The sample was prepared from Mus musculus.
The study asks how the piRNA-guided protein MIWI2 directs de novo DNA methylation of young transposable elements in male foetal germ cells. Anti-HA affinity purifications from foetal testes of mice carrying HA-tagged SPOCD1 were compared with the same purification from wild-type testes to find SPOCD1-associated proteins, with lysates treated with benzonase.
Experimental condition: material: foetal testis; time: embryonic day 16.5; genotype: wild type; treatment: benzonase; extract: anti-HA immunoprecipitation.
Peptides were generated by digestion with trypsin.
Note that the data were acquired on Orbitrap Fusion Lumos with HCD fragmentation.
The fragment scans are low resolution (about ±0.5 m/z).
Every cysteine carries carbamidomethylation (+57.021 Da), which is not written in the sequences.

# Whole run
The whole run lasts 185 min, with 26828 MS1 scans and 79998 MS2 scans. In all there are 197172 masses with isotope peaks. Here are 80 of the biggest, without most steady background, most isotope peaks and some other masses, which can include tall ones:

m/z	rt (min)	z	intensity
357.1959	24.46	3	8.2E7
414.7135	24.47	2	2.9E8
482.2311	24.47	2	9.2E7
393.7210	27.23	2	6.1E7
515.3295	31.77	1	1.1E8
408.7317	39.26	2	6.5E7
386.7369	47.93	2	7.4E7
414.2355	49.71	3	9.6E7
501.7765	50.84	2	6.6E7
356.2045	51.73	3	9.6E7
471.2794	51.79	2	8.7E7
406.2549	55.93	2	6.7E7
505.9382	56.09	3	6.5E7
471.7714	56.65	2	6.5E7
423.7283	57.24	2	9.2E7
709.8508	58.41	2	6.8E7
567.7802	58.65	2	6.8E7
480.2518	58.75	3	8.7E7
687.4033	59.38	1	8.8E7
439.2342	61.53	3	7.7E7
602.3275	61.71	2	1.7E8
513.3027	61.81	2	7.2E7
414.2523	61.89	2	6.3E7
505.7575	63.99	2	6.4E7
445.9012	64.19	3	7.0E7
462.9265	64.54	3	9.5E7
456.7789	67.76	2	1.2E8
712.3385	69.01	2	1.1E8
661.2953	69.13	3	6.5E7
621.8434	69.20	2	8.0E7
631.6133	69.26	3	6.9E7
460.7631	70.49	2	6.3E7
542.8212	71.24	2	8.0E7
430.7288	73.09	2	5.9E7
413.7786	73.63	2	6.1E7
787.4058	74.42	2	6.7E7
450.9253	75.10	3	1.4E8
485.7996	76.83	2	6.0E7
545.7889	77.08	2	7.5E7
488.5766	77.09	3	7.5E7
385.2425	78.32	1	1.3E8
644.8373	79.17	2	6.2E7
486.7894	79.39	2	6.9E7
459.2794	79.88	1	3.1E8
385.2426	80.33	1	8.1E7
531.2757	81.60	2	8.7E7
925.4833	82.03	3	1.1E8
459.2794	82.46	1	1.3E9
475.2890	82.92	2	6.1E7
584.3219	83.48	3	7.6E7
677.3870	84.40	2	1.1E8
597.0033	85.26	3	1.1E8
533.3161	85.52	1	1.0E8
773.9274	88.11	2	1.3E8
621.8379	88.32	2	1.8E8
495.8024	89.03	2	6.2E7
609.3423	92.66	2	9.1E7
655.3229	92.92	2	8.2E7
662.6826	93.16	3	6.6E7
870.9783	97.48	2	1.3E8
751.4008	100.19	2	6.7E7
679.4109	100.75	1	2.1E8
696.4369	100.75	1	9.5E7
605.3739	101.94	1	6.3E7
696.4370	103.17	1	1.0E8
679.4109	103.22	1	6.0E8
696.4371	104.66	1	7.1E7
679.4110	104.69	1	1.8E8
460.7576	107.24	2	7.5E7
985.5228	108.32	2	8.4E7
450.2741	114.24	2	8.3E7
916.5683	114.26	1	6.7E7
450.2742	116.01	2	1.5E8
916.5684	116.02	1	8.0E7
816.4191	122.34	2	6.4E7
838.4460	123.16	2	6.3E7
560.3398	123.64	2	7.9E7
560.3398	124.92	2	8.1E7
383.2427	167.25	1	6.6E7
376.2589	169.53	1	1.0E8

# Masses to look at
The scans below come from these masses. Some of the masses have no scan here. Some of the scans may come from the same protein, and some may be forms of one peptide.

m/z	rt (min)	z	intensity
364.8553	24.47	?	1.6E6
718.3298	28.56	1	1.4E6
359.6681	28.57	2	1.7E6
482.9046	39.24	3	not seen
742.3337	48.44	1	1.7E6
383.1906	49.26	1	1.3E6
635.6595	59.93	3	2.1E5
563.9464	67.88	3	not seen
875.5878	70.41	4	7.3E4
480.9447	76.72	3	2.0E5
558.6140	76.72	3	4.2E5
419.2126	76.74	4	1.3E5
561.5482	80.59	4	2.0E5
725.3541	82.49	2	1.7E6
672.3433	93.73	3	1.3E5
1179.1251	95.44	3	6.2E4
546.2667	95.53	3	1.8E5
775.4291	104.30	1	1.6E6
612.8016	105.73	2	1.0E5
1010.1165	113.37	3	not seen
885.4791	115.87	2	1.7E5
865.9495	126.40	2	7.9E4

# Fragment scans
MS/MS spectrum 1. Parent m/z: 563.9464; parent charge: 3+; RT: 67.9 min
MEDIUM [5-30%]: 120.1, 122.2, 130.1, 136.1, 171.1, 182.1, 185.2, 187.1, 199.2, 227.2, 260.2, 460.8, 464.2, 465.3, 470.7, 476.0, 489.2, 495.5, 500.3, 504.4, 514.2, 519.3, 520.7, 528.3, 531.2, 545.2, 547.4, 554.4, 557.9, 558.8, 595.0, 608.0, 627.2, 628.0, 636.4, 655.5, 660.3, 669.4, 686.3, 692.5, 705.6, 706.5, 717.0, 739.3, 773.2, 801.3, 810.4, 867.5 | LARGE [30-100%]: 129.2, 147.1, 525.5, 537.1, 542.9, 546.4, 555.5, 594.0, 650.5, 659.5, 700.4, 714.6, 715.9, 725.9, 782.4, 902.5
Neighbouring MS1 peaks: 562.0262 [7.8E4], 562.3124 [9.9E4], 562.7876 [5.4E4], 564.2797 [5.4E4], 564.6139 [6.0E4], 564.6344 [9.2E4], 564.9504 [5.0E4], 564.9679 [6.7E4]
Peptide candidates:
1) DM(+15.99)QLHREDFEIIK - 99%
Protein: Serine/threonine-protein kinase MRCK beta (Cdc42bpb, Q7TT50)
Fragment matches: b10²⁺ = 659.5, y11²⁺ = 714.6, y1 = 147.1, y8²⁺ = 525.5, y1-H2O = 129.2, b11²⁺ = 715.9, y10²⁺ = 650.5, y9²⁺ = 594.0, b4 = 504.4, y2 = 260.2, immonium F = 120.1

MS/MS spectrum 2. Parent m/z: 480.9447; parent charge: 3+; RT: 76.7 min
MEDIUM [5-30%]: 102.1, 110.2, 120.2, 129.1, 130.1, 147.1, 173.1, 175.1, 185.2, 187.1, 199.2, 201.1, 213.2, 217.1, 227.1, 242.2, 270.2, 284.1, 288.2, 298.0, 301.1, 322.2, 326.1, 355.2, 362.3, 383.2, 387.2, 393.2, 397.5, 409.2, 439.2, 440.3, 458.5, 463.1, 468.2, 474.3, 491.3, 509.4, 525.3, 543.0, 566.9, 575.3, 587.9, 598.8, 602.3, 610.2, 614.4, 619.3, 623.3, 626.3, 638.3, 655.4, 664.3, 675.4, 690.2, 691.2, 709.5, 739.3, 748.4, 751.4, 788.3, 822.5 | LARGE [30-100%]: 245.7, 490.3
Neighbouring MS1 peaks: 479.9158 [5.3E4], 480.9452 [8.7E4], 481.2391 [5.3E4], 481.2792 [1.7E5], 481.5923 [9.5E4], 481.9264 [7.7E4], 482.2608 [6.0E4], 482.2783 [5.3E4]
Peptide candidates:
1) IKILGPEAEPAFR - 99%
Protein: Probable glutathione peroxidase 8 (Gpx8, Q9D7B7)
Fragment matches: y4 = 490.3, y4²⁺ = 245.7, y4 isotope = 491.3, y6 = 690.2, y1 = 175.1, y3 = 393.2, y5 = 619.3, b3 = 355.2, b8 = 822.5, immonium F = 120.2, b4 = 468.2, y5-NH3 = 602.3, b5 = 525.3, b2 = 242.2, y2 = 322.2, y12²⁺ = 664.3, b7 = 751.4, y6 isotope = 691.2

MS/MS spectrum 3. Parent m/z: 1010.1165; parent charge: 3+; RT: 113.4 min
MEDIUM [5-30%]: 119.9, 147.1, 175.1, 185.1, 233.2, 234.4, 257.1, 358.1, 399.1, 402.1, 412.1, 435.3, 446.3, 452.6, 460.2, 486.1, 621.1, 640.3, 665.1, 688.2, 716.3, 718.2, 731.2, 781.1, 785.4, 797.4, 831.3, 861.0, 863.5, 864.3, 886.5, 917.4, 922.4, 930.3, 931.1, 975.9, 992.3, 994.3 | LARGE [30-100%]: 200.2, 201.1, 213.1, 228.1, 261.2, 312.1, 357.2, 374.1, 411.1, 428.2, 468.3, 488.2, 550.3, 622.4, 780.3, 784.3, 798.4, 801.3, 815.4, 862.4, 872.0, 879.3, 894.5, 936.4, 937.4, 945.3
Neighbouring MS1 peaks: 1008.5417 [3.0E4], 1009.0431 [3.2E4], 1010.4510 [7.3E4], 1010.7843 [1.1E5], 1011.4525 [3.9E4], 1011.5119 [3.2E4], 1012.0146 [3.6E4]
Peptide candidates:
1) NLEAPYIPDVSSPSDTSNFDVDDDM(+15.99)LR - 99%
Protein: Serine/threonine-protein kinase MRCK beta (Cdc42bpb, Q7TT50)
Fragment matches: b2 = 228.1, b3 = 357.2, y6 = 780.3, b4 = 428.2, y15²⁺ = 872.0, b7 = 801.3, y7 = 879.3, a2 = 200.2, b4-NH3 = 411.1, y4 = 550.3, y3 = 435.3, y8 = 994.3, y1 = 175.1, b6 = 688.2, immonium F = 119.9, b3 isotope = 358.1

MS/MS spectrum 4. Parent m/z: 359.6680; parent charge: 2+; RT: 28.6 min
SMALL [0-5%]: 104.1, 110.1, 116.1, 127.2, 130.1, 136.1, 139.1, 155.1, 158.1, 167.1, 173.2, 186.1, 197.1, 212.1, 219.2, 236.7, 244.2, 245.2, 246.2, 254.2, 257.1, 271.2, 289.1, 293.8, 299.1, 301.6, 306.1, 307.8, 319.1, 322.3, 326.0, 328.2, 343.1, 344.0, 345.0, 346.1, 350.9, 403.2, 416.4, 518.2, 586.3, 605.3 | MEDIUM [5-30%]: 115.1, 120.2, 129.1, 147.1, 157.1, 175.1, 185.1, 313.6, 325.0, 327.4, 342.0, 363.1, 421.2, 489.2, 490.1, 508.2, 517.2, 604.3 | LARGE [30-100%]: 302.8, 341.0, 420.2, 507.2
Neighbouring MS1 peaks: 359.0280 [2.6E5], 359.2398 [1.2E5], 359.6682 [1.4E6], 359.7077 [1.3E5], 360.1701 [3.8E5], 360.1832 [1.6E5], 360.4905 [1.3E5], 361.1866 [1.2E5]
Peptide candidates:
1) GGPSGGMR - 99%
Protein: Ras GTPase-activating protein-binding protein 1 (G3bp1, P97855)
Fragment matches: y5 = 507.2, y6²⁺ = 302.8, y4 = 420.2, y5 isotope = 508.2, y1 = 175.1, y1-H2O = 157.1, y6 = 604.3, y4 isotope = 421.2, b2 = 115.1, y3 = 363.1, y5-H2O = 489.2, y2-NH3 = 289.1, y6 isotope = 605.3, y4-NH3 = 403.2, b4 = 299.1, y6-H2O = 586.3, b3 = 212.1, y2 = 306.1, immonium M = 104.1

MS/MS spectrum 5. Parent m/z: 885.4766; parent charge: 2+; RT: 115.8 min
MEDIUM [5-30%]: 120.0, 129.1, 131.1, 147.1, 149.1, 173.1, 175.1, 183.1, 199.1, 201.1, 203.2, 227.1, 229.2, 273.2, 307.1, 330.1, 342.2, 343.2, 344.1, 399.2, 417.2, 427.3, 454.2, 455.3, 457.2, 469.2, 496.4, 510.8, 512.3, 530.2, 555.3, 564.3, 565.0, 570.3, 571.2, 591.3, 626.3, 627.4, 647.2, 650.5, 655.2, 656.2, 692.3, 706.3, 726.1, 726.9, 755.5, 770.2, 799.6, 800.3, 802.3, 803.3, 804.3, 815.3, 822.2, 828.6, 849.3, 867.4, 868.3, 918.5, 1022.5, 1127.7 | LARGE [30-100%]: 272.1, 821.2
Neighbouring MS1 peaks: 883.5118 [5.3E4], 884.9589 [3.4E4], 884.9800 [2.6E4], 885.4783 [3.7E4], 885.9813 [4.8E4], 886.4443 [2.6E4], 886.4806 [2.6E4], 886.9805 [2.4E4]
Peptide candidates:
1) SLLSELPIDCSPALVR - 90%
Protein: GATOR1 complex protein NPRL3 (Nprl3, Q8VIJ8)
Fragment matches: b2 = 201.1, y7 = 802.3, b5-H2O = 512.3, y10 = 1127.7, y7 isotope = 803.3, y10²⁺ = 564.3, b5 = 530.2, a2 = 173.1, y1 = 175.1, y5 = 555.3, b2-H2O = 183.1

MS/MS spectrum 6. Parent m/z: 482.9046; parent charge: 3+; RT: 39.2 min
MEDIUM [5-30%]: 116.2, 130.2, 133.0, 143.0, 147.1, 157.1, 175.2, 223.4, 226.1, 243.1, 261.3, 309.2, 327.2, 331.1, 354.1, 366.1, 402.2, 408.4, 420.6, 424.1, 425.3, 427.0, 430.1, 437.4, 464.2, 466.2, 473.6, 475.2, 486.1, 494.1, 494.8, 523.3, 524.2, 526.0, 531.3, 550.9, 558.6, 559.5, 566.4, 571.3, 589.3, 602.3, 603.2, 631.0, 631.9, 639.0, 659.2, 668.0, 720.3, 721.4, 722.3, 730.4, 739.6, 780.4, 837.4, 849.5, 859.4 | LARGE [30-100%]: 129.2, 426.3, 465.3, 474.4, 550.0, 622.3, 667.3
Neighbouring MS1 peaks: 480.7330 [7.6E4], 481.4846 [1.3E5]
Peptide candidates:
1) LGCQEEGAAEVKR - 99%
Protein: G protein-coupled receptor kinase 5 (Grk5, Q8VEB1)
Fragment matches: y12²⁺ = 667.3, y11³⁺ = 426.3, y10-H2O²⁺ = 550.0, b10²⁺ = 523.3, y11²⁺ = 639.0, y7 = 730.4, y1 = 175.2, y5 = 602.3, y3 = 402.2, y4 = 531.3, y8 = 859.4, y9²⁺ = 494.8, b3 = 331.1

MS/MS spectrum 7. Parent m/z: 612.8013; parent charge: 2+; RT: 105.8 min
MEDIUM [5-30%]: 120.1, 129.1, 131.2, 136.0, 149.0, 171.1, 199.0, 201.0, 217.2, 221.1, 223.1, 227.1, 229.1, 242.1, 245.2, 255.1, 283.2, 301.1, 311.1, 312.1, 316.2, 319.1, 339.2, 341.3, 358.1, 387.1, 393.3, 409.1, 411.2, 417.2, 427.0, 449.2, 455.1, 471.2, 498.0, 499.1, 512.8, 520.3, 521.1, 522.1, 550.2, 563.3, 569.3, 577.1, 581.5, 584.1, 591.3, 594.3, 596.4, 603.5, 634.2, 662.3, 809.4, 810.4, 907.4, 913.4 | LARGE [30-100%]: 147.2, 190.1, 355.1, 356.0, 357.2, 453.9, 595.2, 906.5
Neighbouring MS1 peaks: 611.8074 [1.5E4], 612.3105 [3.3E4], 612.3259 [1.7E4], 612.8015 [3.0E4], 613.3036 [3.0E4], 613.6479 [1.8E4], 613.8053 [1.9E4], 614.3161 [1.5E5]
Peptide candidates:
1) (+42.01)-M(+15.99)EPFAAYPLK - 99%
Protein: Probable glutathione peroxidase 8 (Gpx8, Q9D7B7)
Fragment matches: y3 = 357.2, b1 = 190.1, y8 = 906.5, y1 = 147.2, y8²⁺ = 453.9, y3 isotope = 358.1, y6 = 662.3, y8 isotope = 907.4, immonium F = 120.1, y4 = 520.3, y7 = 809.4, y5 = 591.3, y2-H2O = 242.1, immonium Y = 136.0, y3-H2O = 339.2, b5 = 634.2, b2-H2O = 301.1, b4 = 563.3, y7 isotope = 810.4, b2 = 319.1

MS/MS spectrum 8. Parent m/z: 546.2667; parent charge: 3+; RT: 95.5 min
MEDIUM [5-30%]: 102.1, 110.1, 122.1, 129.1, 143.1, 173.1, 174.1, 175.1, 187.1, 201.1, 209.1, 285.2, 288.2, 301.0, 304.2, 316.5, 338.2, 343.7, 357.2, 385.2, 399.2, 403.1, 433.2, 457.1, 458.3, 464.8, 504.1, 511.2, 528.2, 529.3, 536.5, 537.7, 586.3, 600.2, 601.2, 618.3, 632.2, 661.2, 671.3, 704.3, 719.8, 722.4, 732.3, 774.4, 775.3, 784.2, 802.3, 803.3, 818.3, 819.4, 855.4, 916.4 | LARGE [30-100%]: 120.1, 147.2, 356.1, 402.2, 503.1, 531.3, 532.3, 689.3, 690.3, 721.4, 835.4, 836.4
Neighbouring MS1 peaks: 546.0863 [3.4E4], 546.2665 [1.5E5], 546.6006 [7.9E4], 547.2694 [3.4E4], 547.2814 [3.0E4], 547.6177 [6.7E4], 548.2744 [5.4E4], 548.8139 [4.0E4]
Peptide candidates:
1) HAFFEGLNW(+3.99)ENIR - 90%
Protein: Serine/threonine-protein kinase MRCK beta (Cdc42bpb, Q7TT50)
Fragment matches: b6 = 689.3, y4 = 531.3, y6 = 835.4, y5 = 721.4, y3 = 402.2, b6 isotope = 690.3, b4 or y8²⁺ = 503.1, y6 isotope = 836.4, immonium F = 120.1, y4 isotope = 532.3, b3 = 356.1, b2 = 209.1, b7 = 802.3, y1 = 175.1, y5 isotope = 722.4, y5-NH3 = 704.3, y2 = 288.2, b6-H2O = 671.3, b5 = 632.2, y3-NH3 = 385.2, b10²⁺ = 618.3, y3 isotope = 403.1, b8 = 916.4, b12²⁺ = 732.3

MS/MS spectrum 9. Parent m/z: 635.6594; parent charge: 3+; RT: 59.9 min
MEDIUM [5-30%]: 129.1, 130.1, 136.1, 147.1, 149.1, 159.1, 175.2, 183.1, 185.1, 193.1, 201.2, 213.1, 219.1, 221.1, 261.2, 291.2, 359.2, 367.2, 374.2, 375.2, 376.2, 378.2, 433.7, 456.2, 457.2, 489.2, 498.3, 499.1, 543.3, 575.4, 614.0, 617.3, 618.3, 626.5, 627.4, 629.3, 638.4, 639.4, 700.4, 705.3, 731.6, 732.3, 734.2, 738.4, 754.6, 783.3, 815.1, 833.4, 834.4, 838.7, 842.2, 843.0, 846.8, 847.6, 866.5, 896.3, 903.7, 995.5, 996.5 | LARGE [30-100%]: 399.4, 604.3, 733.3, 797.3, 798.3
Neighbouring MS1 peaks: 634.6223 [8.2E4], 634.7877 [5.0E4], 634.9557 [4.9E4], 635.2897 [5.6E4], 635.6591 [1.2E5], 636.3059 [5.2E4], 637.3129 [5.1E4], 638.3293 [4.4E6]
Peptide candidates:
1) VLSRPNAQELPSM(+15.99)YQR - 95%
Protein: Prohibitin-2 (Phb2, O35129)
Fragment matches: y6 = 797.3, y6²⁺ = 399.4, y6 isotope = 798.3, a2 = 185.1, b9 = 995.5, b9²⁺ = 498.3, y14²⁺ = 846.8, y1 = 175.2, y5 = 700.4, b2 = 213.1, immonium Y = 136.1, b8 = 866.5, b9 isotope = 996.5, b8²⁺ = 433.7, y15²⁺ = 903.7, b7 = 738.4, b4 = 456.2

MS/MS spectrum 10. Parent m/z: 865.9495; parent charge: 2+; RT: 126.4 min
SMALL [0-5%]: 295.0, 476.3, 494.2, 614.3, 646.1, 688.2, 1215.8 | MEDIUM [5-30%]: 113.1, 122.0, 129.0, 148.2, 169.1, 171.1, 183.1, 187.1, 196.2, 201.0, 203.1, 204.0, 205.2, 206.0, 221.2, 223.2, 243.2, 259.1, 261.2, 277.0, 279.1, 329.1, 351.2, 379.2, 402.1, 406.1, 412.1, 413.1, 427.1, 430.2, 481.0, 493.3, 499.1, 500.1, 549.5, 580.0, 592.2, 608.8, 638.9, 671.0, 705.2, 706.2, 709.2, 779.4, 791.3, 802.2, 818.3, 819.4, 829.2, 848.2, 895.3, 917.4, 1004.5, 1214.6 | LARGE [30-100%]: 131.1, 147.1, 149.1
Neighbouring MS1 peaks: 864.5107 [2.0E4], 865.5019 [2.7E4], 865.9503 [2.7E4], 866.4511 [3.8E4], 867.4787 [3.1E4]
Peptide candidates:
1) (+42.01)-GDNTSPISVILVSSGSR - 99%
Protein: GATOR1 complex protein NPRL3 (Nprl3, Q8VIJ8)
Fragment matches: y5 = 493.3, b4-H2O = 412.1, y8 = 818.3, y7 = 705.2, b5-H2O = 499.1, y6 = 592.2, a2 = 187.1, y10 = 1004.5, b4 = 430.2, y12 = 1214.6, y4 = 406.1, b3 = 329.1, y8 isotope = 819.4, y9 = 917.4, a4 = 402.1, b9-H2O = 895.3, b7-H2O = 709.2, y7 isotope = 706.2, y5 isotope = 494.2, b6 = 614.3, y12 isotope = 1215.8, y7-NH3 = 688.2

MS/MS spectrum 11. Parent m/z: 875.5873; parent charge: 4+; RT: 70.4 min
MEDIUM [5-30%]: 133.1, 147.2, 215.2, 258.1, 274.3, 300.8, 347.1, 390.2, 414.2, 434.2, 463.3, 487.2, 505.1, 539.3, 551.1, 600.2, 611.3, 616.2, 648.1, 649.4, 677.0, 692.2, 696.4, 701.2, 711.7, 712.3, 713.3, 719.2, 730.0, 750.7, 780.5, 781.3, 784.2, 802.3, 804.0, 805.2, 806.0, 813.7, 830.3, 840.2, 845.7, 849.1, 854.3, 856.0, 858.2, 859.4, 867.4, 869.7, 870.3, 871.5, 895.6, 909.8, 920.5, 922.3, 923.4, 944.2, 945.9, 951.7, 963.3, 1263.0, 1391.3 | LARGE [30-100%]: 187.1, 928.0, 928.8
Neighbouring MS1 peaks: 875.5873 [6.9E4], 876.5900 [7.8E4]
Peptide candidates:
1) TLSGECAPCDCN(+0.98)GNSHECLDGSGFCLHCQR - 75%
2) TLSGECAPCDCNGN(+0.98)SHECLDGSGFCLHCQR - 20%
Positional isomers that this scan does not fully resolve.
Protein: Laminin subunit alpha-4 (Lama4, P97927)
Fragment matches for the leading candidate: y23³⁺ = 928.0, a2 = 187.1, y5-NH3 = 696.4, y22³⁺ = 895.6, y5 = 713.3, y10²⁺ = 611.3, b15-H2O²⁺ or y20³⁺ = 804.0, y4 = 600.2, y24³⁺ = 951.7, b6 = 648.1, y3 = 463.3, b17²⁺ = 945.9, y23²⁺ = 1391.3, b7-H2O = 701.2, b2 = 215.2, b7 = 719.2, y4²⁺ = 300.8, a3 = 274.3, y8²⁺ = 539.3

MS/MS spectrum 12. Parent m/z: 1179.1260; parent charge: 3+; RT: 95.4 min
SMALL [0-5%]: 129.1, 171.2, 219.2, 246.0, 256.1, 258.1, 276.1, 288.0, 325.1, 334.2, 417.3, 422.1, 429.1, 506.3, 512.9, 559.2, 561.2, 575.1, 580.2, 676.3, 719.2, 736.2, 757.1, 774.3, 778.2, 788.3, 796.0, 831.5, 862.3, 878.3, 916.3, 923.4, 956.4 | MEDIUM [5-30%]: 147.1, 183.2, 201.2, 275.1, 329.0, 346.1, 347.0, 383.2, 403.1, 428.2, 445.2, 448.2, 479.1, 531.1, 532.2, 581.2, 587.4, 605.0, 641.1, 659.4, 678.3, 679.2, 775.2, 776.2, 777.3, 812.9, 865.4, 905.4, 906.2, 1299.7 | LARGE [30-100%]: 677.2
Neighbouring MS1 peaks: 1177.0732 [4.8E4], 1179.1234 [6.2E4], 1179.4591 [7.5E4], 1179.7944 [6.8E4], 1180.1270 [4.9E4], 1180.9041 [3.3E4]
Peptide candidates:
1) NCAVCNCGGGPCDSVTGECLEEGFEVPTGCDK - 90%
Protein: Laminin subunit alpha-4 (Lama4, P97927)
Fragment matches: y6 = 677.2, y6 isotope = 678.3, y7 = 776.2, b3 = 346.1, b2 = 275.1, b4 = 445.2, b4-NH3 = 428.2, y4 = 479.1, y7 isotope = 777.3, y1 = 147.1, y8 = 905.4, y5 = 580.2, y1-H2O = 129.1, b7-NH3 = 862.3, b4-NH3 isotope = 429.1, b2-NH3 = 258.1, y3 = 422.1, b6 = 719.2

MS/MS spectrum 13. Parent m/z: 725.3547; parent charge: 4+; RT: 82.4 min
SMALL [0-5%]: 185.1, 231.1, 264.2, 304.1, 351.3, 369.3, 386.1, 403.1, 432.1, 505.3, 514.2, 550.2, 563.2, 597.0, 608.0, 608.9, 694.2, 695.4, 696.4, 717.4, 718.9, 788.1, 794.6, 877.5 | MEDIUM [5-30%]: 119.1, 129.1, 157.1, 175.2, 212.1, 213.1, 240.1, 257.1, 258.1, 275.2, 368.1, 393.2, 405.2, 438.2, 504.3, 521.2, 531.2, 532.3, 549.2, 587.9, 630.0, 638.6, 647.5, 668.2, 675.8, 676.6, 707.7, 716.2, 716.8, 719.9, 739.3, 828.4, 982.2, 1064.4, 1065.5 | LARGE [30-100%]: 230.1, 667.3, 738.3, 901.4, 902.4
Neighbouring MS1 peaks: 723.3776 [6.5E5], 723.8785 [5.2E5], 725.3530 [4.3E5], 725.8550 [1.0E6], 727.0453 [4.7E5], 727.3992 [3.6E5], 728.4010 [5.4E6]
Peptide candidates:
1) EQQEVRARPFSALTTSCKEEGGSSSR via the M+1 peak - 55%
Protein: Testis-expressed protein 9 (Tex9, Q9D845), if the peptide is right
Fragment matches: b16²⁺ = 901.4, a2 = 230.1, y1-H2O = 157.1, y20²⁺ = 1064.4, y10²⁺ = 549.2, b2 = 258.1, b3-H2O = 368.1, y6-H2O = 532.3, b2-H2O = 240.1, b3 = 386.1

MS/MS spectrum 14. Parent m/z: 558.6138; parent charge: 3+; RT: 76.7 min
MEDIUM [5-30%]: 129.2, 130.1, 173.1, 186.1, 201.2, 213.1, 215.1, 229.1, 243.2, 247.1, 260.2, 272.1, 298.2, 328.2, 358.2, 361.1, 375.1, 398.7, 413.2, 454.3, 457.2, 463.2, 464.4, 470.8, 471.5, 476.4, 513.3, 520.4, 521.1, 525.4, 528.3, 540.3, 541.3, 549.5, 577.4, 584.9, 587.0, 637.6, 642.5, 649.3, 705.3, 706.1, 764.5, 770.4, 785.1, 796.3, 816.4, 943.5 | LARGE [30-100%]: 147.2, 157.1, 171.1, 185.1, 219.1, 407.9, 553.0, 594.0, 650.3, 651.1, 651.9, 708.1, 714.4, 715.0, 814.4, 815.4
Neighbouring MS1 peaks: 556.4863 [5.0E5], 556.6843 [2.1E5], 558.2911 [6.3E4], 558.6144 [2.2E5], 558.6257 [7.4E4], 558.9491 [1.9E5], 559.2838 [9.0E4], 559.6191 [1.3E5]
Compared with scan 1, this peptide measures about 16.00 Da lighter. Recurring here: scan 1's y1, y2, y8²⁺, y9²⁺, y10²⁺ and y11²⁺. Shifted by that mass, divided by the ion's charge: that scan's b11²⁺ to 708.1.
Peptide candidates:
1) DMQLHREDFEIIK - 99%
Protein: Serine/threonine-protein kinase MRCK beta (Cdc42bpb, Q7TT50)
Fragment matches: y9²⁺ = 594.0, y11²⁺ = 714.4, y10²⁺ = 650.3, b11²⁺ = 708.1, y1 = 147.2, a2 = 219.1, precursor-H2O³⁺ = 553.0, y1-H2O = 129.2, b2-H2O = 229.1, y8²⁺ = 525.4, b8²⁺ = 513.3, y2 = 260.2, b3-NH3 = 358.2, y2-NH3 = 243.2, b3 = 375.1, b2 = 247.1, b9²⁺ = 587.0, y6 or b12²⁺ = 764.5, y5 = 649.3

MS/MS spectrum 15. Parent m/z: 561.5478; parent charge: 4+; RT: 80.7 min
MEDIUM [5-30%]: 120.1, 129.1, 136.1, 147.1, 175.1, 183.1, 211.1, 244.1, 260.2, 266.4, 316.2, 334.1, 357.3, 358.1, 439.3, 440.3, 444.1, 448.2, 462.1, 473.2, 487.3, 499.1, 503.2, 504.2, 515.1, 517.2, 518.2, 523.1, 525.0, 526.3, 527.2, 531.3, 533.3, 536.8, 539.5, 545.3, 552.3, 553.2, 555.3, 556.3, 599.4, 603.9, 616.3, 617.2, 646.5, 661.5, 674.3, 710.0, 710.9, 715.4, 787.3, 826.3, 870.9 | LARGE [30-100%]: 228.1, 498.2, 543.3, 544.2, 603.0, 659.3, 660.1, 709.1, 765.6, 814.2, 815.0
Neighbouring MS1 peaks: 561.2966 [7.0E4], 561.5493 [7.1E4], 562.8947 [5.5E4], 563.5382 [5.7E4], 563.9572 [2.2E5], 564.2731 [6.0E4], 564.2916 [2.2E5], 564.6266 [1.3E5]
Peptide candidates:
1) VCENIPIVLCGNKVDIKDR via the M+1 peak - 90%
Protein: GTP-binding nuclear protein Ran (Ran, P62827)
Fragment matches: y14²⁺ = 814.2, y14³⁺ = 543.3, y12²⁺ = 709.1, y11²⁺ = 659.3, y10²⁺ = 603.0, y13²⁺ = 765.6, b5 = 616.3, y4²⁺ = 266.4, y9²⁺ = 523.1, b4 = 503.2, b5 isotope = 617.2, y4 = 531.3, y1 = 175.1, b2 = 260.2, y5 = 646.5, b7 = 826.3, y15²⁺ = 870.9

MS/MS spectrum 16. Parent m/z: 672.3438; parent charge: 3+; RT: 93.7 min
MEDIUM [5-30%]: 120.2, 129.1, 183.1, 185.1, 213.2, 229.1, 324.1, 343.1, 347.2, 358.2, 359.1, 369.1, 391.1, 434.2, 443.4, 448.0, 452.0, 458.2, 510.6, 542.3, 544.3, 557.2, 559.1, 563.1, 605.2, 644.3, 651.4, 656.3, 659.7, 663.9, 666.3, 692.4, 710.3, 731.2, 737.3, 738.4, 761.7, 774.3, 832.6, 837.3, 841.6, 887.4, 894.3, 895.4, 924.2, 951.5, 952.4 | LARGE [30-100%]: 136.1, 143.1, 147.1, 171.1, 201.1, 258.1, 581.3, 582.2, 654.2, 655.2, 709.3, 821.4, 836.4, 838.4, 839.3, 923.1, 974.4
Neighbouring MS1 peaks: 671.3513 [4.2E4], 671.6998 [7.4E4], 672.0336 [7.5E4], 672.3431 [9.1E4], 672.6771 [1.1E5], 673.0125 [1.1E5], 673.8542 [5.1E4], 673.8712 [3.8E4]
Peptide candidates:
1) AVYCKDVLDIEQFSTVK - 99%
Protein: G protein-coupled receptor kinase 5 (Grk5, Q8VEB1)
Fragment matches: y7 = 838.4, a2 = 143.1, y7 isotope = 839.3, y1 = 147.1, y5 = 581.3, y15²⁺ = 923.1, y6 = 709.3, b7 = 836.4, b2 = 171.1, y7-NH3 = 821.4, immonium Y = 136.1, b11²⁺ = 654.2, y8 = 951.5, y4 = 434.2, b6 = 737.3, y1-H2O = 129.1, y3 = 347.2, b7 isotope = 837.3, y14²⁺ = 841.6, precursor-H2O³⁺ = 666.3, y2-NH3 = 229.1, b5-NH3 = 605.2, y8 isotope = 952.4, b6²⁺ = 369.1, y6 isotope = 710.3

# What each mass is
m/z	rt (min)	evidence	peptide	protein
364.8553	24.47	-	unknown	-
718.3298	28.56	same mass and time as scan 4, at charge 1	GGPSGGMR	G3bp1
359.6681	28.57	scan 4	GGPSGGMR	G3bp1
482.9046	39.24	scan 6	LGCQEEGAAEVKR	Grk5
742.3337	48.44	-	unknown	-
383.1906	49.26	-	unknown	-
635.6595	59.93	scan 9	VLSRPNAQELPSM(+15.99)YQR	Phb2
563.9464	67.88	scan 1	DM(+15.99)QLHREDFEIIK	Cdc42bpb
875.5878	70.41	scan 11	TLSGECAPCDCN(+0.98)GNSHECLDGSGFCLHCQR (site uncertain)	Lama4
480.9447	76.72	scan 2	IKILGPEAEPAFR	Gpx8
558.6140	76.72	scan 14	DMQLHREDFEIIK	Cdc42bpb
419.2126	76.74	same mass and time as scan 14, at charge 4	DMQLHREDFEIIK	Cdc42bpb
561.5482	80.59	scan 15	VCENIPIVLCGNKVDIKDR via the M+1 peak	Ran
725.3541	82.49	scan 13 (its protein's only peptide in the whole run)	EQQEVRARPFSALTTSCKEEGGSSSR via the M+1 peak (uncertain)	Tex9, if the peptide is right (rests on one peptide)
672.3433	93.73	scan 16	AVYCKDVLDIEQFSTVK	Grk5
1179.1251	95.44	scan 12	NCAVCNCGGGPCDSVTGECLEEGFEVPTGCDK	Lama4
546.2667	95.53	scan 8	HAFFEGLNW(+3.99)ENIR	Cdc42bpb
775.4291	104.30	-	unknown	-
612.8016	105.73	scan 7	(+42.01)-M(+15.99)EPFAAYPLK	Gpx8
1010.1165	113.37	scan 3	NLEAPYIPDVSSPSDTSNFDVDDDM(+15.99)LR	Cdc42bpb
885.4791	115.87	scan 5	SLLSELPIDCSPALVR	Nprl3
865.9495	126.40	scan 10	(+42.01)-GDNTSPISVILVSSGSR	Nprl3

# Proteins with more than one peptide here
- Scans 1, 3, 8 and 14: 3 peptides of Serine/threonine-protein kinase MRCK beta (Cdc42bpb, Q7TT50). These scans cover residues 68-80 and 339-378 of its 1713 residues.
- Scans 2 and 7: 2 peptides of Probable glutathione peroxidase 8 (Gpx8, Q9D7B7). These scans cover residues 1-10 and 140-152 of its 209 residues.
- Scans 5 and 10: 2 peptides of GATOR1 complex protein NPRL3 (Nprl3, Q8VIJ8). These scans cover residues 2-18 and 269-284 of its 569 residues.
- Scans 6 and 16: 2 peptides of G protein-coupled receptor kinase 5 (Grk5, Q8VEB1). These scans cover residues 432-444 and 471-487 of its 590 residues.
- Scans 11 and 12: 2 peptides of Laminin subunit alpha-4 (Lama4, P97927). These scans cover residues 74-103 and 237-268 of its 1816 residues.